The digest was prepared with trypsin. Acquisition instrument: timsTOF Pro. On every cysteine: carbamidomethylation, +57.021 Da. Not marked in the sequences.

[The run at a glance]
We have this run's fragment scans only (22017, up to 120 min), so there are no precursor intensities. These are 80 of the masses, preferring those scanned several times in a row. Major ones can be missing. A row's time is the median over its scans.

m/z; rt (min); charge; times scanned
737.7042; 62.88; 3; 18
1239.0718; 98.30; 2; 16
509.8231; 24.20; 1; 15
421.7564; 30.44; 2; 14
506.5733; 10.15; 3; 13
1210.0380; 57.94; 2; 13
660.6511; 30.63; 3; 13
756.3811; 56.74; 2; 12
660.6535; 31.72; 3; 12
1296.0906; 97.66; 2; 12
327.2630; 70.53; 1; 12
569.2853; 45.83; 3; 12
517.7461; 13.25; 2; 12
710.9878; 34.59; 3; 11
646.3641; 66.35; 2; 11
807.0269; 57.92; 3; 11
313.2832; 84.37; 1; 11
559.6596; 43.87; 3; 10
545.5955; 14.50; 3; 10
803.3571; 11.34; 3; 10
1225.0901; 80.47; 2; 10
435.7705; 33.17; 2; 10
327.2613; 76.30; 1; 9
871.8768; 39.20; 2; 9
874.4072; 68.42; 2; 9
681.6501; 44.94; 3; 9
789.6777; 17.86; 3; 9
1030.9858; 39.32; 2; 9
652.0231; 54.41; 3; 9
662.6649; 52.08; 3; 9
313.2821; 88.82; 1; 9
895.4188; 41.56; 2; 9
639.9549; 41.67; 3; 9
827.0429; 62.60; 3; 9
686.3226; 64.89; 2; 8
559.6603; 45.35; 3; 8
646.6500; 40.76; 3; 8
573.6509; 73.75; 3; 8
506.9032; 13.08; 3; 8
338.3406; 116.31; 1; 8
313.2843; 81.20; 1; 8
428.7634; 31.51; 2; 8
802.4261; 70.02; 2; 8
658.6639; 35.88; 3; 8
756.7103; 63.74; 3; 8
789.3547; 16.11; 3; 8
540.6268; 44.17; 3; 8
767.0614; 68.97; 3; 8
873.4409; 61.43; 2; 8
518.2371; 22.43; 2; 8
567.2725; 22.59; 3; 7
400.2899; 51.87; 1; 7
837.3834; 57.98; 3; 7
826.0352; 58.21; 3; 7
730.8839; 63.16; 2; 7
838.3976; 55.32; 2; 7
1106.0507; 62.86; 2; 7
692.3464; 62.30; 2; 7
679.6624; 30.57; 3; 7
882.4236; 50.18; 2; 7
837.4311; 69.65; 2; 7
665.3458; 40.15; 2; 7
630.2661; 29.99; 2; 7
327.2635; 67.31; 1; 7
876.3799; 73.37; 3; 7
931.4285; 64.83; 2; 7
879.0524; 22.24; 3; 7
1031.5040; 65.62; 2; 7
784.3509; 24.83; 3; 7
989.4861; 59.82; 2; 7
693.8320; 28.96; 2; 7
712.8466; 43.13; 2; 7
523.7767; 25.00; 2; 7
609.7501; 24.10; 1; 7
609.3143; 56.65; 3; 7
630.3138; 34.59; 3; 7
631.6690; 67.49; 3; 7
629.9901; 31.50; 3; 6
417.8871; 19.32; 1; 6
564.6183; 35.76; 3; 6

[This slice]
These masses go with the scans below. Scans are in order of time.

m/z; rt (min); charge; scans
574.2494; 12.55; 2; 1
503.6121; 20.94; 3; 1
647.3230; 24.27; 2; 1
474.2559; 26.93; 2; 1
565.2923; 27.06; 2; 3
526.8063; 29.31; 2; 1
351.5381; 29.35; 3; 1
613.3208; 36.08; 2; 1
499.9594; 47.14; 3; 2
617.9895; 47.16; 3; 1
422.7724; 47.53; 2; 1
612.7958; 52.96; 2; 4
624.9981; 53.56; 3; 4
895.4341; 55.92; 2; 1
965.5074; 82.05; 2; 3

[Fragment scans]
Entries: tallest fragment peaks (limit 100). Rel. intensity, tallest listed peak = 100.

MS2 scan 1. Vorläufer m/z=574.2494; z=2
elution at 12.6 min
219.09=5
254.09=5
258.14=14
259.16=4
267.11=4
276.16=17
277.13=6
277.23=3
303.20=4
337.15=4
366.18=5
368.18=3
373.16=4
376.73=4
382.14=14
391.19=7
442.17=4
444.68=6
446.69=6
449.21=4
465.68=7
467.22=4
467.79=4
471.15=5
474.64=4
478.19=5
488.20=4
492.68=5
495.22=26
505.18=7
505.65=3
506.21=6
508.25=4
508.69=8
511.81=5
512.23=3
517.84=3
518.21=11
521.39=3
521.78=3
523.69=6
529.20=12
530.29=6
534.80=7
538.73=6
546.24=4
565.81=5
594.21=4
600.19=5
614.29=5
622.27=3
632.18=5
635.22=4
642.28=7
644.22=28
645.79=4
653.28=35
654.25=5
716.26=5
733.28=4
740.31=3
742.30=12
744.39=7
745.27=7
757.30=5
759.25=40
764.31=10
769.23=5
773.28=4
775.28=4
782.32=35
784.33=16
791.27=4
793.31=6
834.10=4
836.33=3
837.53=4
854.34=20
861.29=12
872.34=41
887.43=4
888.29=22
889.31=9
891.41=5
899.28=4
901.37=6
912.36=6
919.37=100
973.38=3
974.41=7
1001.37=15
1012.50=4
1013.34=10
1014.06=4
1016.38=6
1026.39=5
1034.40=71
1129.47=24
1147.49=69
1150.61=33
Ion assignments: y2 +EK 276.16, y3 +D 391.19, y4 +D 506.21, y5 +F 653.28, y6 +E 782.32, y7 +H 919.37, y8 +D 1034.40, b3 +IDH 366.18, b4 +E 495.22, b5 +F 642.28, b6 +D 757.30, b7 +D 872.34, b8 +E 1001.37, y2-H2O 258.14, y4-H2O 488.20, y6-H2O 764.31, y7-H2O 901.37, y8-H2O 1016.38, y8-H2O²⁺ 508.69, b7-H2O 854.34, a4 467.22, a5 614.29, precursor 1147.49, internal HE 267.11, internal DHE 382.14, internal DHEF 529.20
Potential peptides:
1) IDHEFDDEK (prob. 0.99)

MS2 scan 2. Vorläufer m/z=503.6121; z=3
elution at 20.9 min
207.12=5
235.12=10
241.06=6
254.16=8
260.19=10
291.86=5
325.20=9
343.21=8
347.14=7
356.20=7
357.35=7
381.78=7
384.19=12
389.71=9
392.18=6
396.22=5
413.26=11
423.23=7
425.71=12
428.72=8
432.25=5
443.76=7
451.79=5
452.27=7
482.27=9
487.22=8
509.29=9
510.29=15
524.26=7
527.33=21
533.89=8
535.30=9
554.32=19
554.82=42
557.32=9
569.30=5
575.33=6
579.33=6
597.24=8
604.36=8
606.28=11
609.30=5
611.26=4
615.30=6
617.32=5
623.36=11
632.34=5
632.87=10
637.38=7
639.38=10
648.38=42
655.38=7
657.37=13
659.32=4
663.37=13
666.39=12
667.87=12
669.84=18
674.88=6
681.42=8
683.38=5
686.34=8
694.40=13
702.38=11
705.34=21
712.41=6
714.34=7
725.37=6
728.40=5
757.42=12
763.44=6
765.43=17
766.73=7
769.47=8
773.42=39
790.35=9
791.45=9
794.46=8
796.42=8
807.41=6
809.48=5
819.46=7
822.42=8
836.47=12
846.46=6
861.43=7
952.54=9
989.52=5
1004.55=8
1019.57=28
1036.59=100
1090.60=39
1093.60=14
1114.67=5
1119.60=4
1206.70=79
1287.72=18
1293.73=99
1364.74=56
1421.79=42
Ion assignments: y3 +APR 343.21, y5 +LA 527.33, y6 +Q 655.38, y9 +PQR 1036.59, y10²⁺ +A 554.32, y11 +V 1206.70, y12 +S 1293.73, y14 +GA 1421.79, b14²⁺ 667.87, y2-H2O 254.16, y3-H2O 325.20, y7-NH3 794.46, y9-NH3 1019.57, y9-NH3²⁺ 510.29, y10-NH3 1090.60, y14-H2O²⁺ 702.38, b5-H2O 384.19, internal PQRQL 623.36, internal PQRQLA 694.40
Potential peptides:
1) SGASVAPQRQLAAPR (prob. 0.98)

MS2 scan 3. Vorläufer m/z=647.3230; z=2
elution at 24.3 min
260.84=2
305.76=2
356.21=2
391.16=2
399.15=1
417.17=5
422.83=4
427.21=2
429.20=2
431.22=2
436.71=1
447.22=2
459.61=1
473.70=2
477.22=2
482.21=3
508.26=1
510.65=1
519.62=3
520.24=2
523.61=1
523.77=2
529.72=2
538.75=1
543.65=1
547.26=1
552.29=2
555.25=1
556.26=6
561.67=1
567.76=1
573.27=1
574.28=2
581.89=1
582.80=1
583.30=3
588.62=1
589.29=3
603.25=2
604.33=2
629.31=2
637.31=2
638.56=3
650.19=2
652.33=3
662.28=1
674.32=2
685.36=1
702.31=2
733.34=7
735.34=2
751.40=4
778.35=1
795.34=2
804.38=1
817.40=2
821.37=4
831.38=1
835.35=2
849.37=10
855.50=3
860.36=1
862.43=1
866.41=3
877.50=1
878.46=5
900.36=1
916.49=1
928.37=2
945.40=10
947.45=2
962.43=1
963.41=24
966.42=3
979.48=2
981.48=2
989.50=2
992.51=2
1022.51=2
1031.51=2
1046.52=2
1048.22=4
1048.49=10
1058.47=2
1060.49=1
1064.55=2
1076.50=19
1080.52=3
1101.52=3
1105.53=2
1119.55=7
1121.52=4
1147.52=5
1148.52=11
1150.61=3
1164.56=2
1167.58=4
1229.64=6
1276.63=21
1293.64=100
Ion assignments: y7 877.50, y8 +D 992.51, y10²⁺ +TA 582.80, b4 417.17, b5 +R 573.27, b7 +FE 849.37, b8 +N 963.41, b8²⁺ 482.21, b9 +I 1076.50, b9²⁺ 538.75, b10 +A 1147.52, b10²⁺ 574.28, y9-NH3 1046.52, y9-NH3²⁺ 523.77, b4-H2O 399.15, b5-H2O 555.25, b6-H2O 702.31, b7-H2O 831.38, b8-H2O 945.40, b8-NH3²⁺ 473.70, b9-H2O 1058.47, a7 821.37, a10 1119.55, precursor 1293.64, internal FEN 391.16, internal RFEN 547.26
Potential peptides:
1) ETADRFENIAK (prob. 0.99)

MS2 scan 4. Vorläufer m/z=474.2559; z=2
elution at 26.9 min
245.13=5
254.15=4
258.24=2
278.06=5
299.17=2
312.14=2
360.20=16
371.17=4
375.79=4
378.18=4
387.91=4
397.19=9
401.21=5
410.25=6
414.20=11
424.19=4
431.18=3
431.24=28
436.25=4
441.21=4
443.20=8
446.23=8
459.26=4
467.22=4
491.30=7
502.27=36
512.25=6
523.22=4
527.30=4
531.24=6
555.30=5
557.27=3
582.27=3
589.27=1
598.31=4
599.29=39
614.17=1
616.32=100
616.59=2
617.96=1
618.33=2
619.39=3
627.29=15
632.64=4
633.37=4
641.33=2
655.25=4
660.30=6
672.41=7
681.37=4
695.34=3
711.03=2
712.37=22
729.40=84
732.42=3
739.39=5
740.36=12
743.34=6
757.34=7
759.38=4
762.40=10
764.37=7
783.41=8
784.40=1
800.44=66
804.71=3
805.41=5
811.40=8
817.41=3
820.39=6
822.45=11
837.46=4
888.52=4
Ion assignments: y3 +NAR 360.20, y4 +A 431.24, y5 +A 502.27, y6 +N 616.32, y7 +L 729.40, y8 +A 800.44, y6-NH3 599.29, y7-NH3 712.37, y8-NH3 783.41, internal NAAN 371.17
Potential peptides:
1) FALNAANAR (prob. 0.99)

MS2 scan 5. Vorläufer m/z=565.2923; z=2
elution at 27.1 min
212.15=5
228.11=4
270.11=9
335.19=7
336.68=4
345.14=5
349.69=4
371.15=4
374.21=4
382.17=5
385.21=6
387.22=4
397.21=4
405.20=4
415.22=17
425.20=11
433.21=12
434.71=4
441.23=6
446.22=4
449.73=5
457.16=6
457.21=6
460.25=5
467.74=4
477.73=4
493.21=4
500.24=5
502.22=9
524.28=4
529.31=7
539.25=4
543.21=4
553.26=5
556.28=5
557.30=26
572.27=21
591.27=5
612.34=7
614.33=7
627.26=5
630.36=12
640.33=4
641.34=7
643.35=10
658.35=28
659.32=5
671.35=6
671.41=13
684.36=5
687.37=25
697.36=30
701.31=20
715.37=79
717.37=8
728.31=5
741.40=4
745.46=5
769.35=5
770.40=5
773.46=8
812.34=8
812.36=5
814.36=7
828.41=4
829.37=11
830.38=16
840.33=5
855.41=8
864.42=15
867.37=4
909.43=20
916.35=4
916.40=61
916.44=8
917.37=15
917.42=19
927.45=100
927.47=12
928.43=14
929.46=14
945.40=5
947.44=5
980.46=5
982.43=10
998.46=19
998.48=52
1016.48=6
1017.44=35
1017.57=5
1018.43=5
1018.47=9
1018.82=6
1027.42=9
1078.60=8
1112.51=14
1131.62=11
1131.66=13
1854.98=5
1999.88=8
Ion assignments: y4 415.22, y10 1016.48, b5 557.30, b6 +T 658.35, b7 +G 715.37, b9 +PD 927.45, b10 +A 998.48, y4-H2O 397.21, y10-NH3²⁺ 500.24, b6-H2O 640.33, b7-H2O 697.36, b9-H2O 909.43, b10-H2O 980.46, a7 687.37, precursor-H2O²⁺ 556.28, internal GPD 270.11, internal TGPD 371.15
Potential peptides:
1) IRTGETGPDAL (prob. 0.99)

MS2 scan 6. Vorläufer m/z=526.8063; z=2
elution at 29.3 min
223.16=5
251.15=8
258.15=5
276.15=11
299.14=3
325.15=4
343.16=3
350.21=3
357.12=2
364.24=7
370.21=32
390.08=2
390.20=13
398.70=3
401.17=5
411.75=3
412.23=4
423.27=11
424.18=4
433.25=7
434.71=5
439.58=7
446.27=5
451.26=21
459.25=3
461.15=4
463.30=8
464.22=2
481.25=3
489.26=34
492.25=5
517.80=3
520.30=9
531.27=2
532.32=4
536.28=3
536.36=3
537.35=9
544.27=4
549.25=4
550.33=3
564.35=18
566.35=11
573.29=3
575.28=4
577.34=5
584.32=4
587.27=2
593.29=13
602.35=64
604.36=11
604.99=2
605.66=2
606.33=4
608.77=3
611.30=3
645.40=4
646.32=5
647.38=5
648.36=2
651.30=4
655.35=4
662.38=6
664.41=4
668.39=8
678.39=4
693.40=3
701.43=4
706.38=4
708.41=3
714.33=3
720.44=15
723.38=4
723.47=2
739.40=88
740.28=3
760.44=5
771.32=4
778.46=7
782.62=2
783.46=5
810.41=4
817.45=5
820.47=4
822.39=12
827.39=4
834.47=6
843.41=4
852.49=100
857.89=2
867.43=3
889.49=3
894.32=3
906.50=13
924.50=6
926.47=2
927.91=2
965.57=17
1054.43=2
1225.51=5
Ion assignments: y4 390.20, y5 +V 489.26, y6 +L 602.35, y7 +H 739.40, y7²⁺ 370.21, y8 +I 852.49, y9 +I 965.57, b4 451.26, b5 +L 564.35, b7 +VG 720.44, b9 +GE 906.50, y8-H2O 834.47, b4-H2O 433.25, b6-H2O 645.40, a4 423.27, precursor-H2O²⁺ 517.80, internal VGGE 343.16, internal HLV 350.21, internal IHLV 463.30
Potential peptides:
1) SIIHLVGGEK (prob. 0.99)

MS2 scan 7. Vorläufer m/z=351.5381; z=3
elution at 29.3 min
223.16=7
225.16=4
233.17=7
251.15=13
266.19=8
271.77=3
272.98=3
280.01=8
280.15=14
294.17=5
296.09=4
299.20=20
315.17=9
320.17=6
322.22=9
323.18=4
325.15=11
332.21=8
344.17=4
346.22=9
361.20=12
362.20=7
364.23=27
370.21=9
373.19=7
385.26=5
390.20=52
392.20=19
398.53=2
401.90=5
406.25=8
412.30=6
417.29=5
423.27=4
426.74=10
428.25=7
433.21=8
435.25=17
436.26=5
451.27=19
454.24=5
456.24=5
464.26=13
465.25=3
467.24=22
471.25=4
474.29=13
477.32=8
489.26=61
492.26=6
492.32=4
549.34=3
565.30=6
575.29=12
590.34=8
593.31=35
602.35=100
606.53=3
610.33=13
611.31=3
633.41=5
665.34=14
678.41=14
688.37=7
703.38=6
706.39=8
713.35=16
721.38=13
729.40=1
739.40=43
Same neutral mass as scan 6, in a different charge state and at about the same time. Shared peaks include that scan's b4, y4, y5, y6, y7 and y7²⁺.
Ion assignments: y4 390.20, y5 +V 489.26, y6 +L 602.35, y7 +H 739.40, y7²⁺ 370.21, y8²⁺ +I 426.74, b4 451.27, b6²⁺ +LV 332.21, y3-H2O 315.17, y5-H2O 471.25, y7-H2O 721.38, y7-H2O²⁺ 361.20, y9-H2O²⁺ 474.29, a4 423.27, internal IIH 364.23, internal IIHL 477.32
Potential peptides:
1) SIIHLVGGEK (prob. 0.99)

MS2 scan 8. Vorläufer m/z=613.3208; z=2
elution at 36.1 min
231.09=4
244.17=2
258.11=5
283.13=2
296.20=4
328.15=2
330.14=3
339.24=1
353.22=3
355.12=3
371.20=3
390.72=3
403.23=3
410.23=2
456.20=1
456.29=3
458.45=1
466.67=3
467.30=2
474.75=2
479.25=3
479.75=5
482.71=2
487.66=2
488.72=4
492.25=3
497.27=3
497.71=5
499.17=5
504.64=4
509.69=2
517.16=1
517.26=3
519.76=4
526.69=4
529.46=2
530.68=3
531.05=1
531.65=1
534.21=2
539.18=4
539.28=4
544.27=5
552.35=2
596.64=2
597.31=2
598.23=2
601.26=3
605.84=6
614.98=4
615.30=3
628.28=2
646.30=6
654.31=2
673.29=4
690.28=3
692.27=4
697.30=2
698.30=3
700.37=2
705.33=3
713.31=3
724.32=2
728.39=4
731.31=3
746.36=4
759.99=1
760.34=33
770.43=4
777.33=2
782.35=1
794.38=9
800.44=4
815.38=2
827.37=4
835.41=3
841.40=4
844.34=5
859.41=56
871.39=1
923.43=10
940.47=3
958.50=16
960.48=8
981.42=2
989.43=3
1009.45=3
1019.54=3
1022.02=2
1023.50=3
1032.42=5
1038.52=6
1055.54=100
Ion assignments: y2 +PK 244.17, y5 +DGT 517.26, y6 +E 646.30, y7 +N 760.34, y8 +V 859.41, y9 +V 958.50, y9²⁺ 479.75, y10 +P 1055.54, y6-H2O 628.28, y8-H2O 841.40, y9-H2O 940.47, y10-NH3 1038.52, y10-NH3²⁺ 519.76, internal PVVNE 539.28, internal PVVNED 654.31
Potential peptides:
1) GLPVVNEDGTPK (prob. 0.99)

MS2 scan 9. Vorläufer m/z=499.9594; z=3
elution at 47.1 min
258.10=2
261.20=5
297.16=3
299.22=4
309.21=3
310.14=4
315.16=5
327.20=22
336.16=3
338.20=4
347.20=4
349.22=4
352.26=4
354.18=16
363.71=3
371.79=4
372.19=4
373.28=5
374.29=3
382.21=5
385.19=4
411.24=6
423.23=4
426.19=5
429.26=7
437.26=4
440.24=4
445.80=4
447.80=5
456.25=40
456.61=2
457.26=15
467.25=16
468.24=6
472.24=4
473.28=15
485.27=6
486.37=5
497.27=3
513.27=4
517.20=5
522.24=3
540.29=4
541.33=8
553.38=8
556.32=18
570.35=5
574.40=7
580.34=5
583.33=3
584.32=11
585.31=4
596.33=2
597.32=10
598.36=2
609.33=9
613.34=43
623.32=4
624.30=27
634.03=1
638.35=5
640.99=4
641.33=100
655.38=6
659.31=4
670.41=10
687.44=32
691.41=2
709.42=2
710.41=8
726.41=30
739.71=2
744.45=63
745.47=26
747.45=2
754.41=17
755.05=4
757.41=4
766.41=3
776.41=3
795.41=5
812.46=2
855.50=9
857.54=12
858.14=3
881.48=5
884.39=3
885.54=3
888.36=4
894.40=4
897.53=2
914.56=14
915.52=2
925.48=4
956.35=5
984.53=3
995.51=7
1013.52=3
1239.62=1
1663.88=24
Ion assignments: y3 +LIK 373.28, y4 +I 486.37, y6 +NS 687.44, y7 +G 744.45, y8 +I 857.54, y9 +G 914.56, b4 456.25, b5 +Q 584.32, b6 +G 641.33, b7 +I 754.41, b9 +GN 925.48, y6-NH3 670.41, y9-NH3 897.53, b3-H2O 309.21, b6-H2O 623.32, b6-NH3 624.30, a3 299.22, a5 556.32, a6 613.34, internal NSI 315.16
Potential peptides:
1) RGIEQGIGNSILIK (prob. 0.99)

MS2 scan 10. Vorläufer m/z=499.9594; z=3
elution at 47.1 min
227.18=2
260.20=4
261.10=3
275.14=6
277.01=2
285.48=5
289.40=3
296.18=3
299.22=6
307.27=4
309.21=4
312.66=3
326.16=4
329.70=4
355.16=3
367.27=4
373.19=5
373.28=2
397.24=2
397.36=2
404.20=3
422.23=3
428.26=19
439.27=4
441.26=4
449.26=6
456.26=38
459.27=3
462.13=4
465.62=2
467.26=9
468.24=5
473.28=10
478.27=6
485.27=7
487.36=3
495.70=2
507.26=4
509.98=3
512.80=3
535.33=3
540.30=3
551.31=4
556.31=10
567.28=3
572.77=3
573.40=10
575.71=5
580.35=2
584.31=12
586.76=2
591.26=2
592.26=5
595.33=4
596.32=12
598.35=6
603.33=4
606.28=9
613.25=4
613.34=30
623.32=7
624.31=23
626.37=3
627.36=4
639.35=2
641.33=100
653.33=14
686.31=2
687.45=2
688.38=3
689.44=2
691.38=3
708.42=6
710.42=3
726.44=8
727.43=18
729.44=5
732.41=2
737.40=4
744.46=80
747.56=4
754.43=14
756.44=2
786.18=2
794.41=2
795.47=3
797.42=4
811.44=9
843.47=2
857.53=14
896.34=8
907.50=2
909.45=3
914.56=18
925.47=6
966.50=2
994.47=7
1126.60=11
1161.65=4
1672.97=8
Same precursor as scan 9 and at about the same time. The peaks in common include scan 9's b6, b7, b9, y3, y6, y7, y8 and y9.
Ion assignments: y2 +IK 260.20, y3 +L 373.28, y5 +SI 573.40, y6 +N 687.45, y7 +G 744.46, y8 +I 857.53, y9 +G 914.56, b4 456.26, b5 +Q 584.31, b6 +G 641.33, b7 +I 754.43, b8 +G 811.44, b9 +N 925.47, y7-H2O 726.44, y7-NH3 727.43, y10-H2O²⁺ 512.80, b5-NH3 567.28, b6-H2O 623.32, b6-NH3 624.31, b6-NH3²⁺ 312.66, b7-NH3 737.40, b8-NH3 794.41, a3 299.22, a4 428.26, a6 613.34
Potential peptides:
1) RGIEQGIGNSILIK (prob. 0.99)

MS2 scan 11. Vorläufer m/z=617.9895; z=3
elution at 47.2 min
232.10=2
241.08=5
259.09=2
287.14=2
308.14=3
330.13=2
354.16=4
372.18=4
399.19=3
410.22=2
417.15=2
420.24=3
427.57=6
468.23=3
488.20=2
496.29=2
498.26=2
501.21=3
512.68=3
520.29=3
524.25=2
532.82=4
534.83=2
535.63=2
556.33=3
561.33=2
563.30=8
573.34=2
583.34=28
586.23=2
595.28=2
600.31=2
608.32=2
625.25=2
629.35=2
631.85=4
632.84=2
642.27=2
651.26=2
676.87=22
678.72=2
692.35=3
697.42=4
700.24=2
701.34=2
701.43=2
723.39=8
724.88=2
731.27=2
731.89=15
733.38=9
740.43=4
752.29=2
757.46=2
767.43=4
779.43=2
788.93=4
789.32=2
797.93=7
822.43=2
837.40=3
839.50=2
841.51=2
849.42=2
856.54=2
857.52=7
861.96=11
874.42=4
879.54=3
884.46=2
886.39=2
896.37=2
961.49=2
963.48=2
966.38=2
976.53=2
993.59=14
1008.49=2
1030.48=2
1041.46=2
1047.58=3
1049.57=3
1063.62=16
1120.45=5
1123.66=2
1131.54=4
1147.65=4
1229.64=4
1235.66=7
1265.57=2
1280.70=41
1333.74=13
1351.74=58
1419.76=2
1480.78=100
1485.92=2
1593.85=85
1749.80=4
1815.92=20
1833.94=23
Ion assignments: y4 573.34, y6 +LA 757.46, y7 +V 856.54, y8 +H 993.59, y9²⁺ +A 532.82, y10²⁺ +T 583.34, y11 +D 1280.70, y12 +A 1351.74, y13 +E 1480.78, y14 +L 1593.85, y15²⁺ +E 861.96, b2 +EE 259.09, b3 +L 372.18, b4 +E 501.21, y2-NH3 287.14, y4-NH3 556.33, y6-NH3 740.43, y7-NH3 839.50, y9-NH3 1047.58, y10-H2O 1147.65, y11-H2O²⁺ 631.85, y12-H2O 1333.74, y13-H2O²⁺ 731.89, y14-NH3²⁺ 788.93, b2-H2O 241.08, b3-H2O 354.16
Potential peptides:
1) EELEADTAHVLALRER (prob. 0.99)

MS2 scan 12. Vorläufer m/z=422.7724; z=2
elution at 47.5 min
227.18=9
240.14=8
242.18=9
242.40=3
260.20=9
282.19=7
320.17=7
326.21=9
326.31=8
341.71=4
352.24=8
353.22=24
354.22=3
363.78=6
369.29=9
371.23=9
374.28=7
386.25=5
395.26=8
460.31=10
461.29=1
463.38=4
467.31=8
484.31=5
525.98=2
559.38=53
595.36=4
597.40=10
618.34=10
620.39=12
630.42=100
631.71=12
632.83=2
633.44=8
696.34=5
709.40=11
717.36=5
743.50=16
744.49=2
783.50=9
Ion assignments: y2 +LK 260.20, y4 +SI 460.31, y5 +V 559.38, y6 +A 630.42, y7 +L 743.50, internal LAVS 371.23
Potential peptides:
1) TLAVSILK (prob. 0.99)

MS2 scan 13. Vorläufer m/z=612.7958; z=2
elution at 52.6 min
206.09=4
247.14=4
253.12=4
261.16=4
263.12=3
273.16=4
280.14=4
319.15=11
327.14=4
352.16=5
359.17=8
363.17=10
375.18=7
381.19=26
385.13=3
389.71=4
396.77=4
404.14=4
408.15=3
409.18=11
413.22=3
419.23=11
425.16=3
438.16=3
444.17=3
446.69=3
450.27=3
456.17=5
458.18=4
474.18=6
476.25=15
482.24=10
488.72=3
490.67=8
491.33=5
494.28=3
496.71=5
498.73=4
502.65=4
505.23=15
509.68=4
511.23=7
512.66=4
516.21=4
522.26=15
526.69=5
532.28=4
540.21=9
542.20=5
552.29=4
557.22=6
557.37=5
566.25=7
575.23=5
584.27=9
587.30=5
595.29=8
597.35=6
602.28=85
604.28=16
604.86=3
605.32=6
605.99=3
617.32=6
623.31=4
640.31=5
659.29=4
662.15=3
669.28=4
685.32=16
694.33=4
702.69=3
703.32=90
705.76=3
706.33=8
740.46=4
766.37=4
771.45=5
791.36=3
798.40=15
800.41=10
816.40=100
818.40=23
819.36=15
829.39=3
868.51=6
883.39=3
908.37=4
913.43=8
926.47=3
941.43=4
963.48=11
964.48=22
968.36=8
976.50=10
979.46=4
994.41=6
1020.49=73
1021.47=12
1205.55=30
Ion assignments: y3 +GGK 261.16, y5 +ED 505.23, y6 +P 602.28, y7 +T 703.32, y8 +I 816.40, y9 +F 963.48, y9²⁺ 482.24, y10 +G 1020.49, b4 409.18, b5 +I 522.26, b10 1021.47, y6-H2O 584.27, y7-H2O 685.32, y8-H2O 798.40, a4 381.19, a5 494.28, precursor-NH3²⁺ 604.28, internal GFIT 419.23
Potential peptides:
1) GFGFITPEDGGK (prob. 0.99)

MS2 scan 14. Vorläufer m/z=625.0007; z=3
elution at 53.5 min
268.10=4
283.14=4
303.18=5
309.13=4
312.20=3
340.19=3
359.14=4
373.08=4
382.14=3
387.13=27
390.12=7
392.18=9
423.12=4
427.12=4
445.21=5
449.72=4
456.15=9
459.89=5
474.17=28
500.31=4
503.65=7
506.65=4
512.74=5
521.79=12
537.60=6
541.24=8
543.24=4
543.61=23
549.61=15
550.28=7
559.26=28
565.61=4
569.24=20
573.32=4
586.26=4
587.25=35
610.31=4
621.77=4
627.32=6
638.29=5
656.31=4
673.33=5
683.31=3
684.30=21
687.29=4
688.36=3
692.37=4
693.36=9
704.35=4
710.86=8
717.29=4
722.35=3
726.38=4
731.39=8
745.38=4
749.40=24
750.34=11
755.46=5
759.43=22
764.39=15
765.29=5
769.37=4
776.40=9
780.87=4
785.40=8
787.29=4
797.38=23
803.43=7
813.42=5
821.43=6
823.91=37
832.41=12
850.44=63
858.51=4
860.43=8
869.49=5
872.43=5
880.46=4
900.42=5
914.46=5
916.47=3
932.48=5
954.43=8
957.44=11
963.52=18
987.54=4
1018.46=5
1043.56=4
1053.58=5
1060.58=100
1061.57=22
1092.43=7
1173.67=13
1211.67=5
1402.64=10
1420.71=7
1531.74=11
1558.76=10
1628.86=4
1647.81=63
Ion assignments: y5²⁺ 303.18, y6 +S 692.37, y7 +G 749.40, y8 +T 850.44, y9 +L 963.52, y10 +P 1060.58, y11 +L 1173.67, y13 +CS 1420.71, y13²⁺ 710.86, y15²⁺ +PE 823.91, y15³⁺ 549.61, y16²⁺ +L 880.46, b7 813.42, y7-H2O 731.39, y10-NH3 1043.56, y10-H2O²⁺ 521.79, y14-H2O 1531.74, internal LPE 340.19, internal PEC 387.13, internal PECSL 587.25, internal PECSLP 684.30
Potential peptides:
1) LLPECSLPLTGSGCIKK (prob. 0.99)

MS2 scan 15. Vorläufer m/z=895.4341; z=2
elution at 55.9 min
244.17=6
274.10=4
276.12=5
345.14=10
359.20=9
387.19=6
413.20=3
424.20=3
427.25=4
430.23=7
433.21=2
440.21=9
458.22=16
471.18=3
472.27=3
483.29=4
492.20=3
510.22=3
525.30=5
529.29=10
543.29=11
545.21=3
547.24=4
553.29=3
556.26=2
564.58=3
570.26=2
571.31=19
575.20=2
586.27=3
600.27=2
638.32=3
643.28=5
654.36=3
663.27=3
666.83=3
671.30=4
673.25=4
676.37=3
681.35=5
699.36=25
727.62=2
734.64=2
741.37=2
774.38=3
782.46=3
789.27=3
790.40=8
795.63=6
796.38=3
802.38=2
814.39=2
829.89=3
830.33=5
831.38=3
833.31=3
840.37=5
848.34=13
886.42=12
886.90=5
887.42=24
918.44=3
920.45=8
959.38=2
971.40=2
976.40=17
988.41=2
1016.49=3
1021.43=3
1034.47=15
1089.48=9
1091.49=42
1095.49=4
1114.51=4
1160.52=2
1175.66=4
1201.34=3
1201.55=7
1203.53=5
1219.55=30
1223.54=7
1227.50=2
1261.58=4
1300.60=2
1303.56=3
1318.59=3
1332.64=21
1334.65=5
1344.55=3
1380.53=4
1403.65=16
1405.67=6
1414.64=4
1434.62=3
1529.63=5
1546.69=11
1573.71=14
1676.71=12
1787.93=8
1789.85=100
Ion assignments: y2 +PK 244.17, y3 +D 359.20, y4 +I 472.27, y5 +G 529.29, y6 +F 676.37, y7 +N 790.40, y9 +DE 1034.47, y10 +G 1091.49, y11 +Q 1219.55, y12 +L 1332.64, y12²⁺ 666.83, b4 387.19, b5 +A 458.22, b6 +L 571.31, b7 +Q 699.36, b11 1114.51, b12 +F 1261.58, b13 +G 1318.59, b15 +ID 1546.69, y11-H2O 1201.55, y16-H2O²⁺ 829.89, b5-H2O 440.21, b6-H2O 553.29, b7-H2O 681.35, b13-H2O 1300.60, b14-NH3 1414.64, a5 430.23, precursor-H2O²⁺ 886.42, precursor 1789.85, internal SGE 274.10, internal SGEA 345.14
Potential peptides:
1) LSGEALQGDENFGIDPK (prob. 0.99)

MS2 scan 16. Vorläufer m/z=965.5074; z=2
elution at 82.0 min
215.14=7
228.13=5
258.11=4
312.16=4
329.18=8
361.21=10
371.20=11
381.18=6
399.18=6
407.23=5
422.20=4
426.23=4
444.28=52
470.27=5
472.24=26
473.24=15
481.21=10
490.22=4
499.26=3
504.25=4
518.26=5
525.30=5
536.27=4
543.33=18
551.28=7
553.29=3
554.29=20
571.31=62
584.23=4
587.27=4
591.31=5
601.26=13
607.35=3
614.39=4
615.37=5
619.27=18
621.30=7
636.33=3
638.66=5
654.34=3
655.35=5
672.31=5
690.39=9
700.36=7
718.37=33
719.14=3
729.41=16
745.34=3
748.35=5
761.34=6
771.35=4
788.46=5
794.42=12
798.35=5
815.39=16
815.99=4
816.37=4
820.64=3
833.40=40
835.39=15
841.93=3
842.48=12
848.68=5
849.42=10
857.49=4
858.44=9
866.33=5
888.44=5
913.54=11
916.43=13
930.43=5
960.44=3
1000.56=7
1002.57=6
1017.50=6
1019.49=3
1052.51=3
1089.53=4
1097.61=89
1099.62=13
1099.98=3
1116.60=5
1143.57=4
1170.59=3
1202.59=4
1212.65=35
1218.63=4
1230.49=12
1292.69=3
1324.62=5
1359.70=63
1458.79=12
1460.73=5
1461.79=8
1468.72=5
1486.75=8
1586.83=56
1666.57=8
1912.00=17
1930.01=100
Ion assignments: y4 444.28, y6 +AV 614.39, y7 +D 729.41, y8 +L 842.48, y9 +A 913.54, y10 +S 1000.56, y11 +P 1097.61, y12 +D 1212.65, y13 +F 1359.70, y14 +V 1458.79, y15 +Q 1586.83, y16²⁺ +E 858.44, b2 +TL 215.14, b4 +EQ 472.24, b5 +V 571.31, b6 +F 718.37, b7 +D 833.40, b9 +PS 1017.50, b14 1486.75, b5-H2O 553.29, b5-NH3 554.29, b6-H2O 700.36, b7-H2O 815.39, b7-NH3 816.37, b14-H2O 1468.72, precursor 1930.01, internal QV 228.13, internal EQ 258.11, internal EQVF 504.25
Potential peptides:
1) TLEQVFDPSALDAVPVTK (prob. 0.99)

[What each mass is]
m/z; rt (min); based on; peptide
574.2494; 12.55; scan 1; IDHEFDDEK
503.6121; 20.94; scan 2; SGASVAPQRQLAAPR
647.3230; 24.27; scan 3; ETADRFENIAK
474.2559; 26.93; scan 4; FALNAANAR
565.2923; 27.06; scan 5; IRTGETGPDAL
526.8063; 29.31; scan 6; SIIHLVGGEK
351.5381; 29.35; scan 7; SIIHLVGGEK
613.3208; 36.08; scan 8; GLPVVNEDGTPK
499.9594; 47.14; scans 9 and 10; RGIEQGIGNSILIK
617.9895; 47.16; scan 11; EELEADTAHVLALRER
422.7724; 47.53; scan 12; TLAVSILK
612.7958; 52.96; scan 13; GFGFITPEDGGK
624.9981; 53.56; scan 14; LLPECSLPLTGSGCIKK
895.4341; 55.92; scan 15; LSGEALQGDENFGIDPK
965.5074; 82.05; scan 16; TLEQVFDPSALDAVPVTK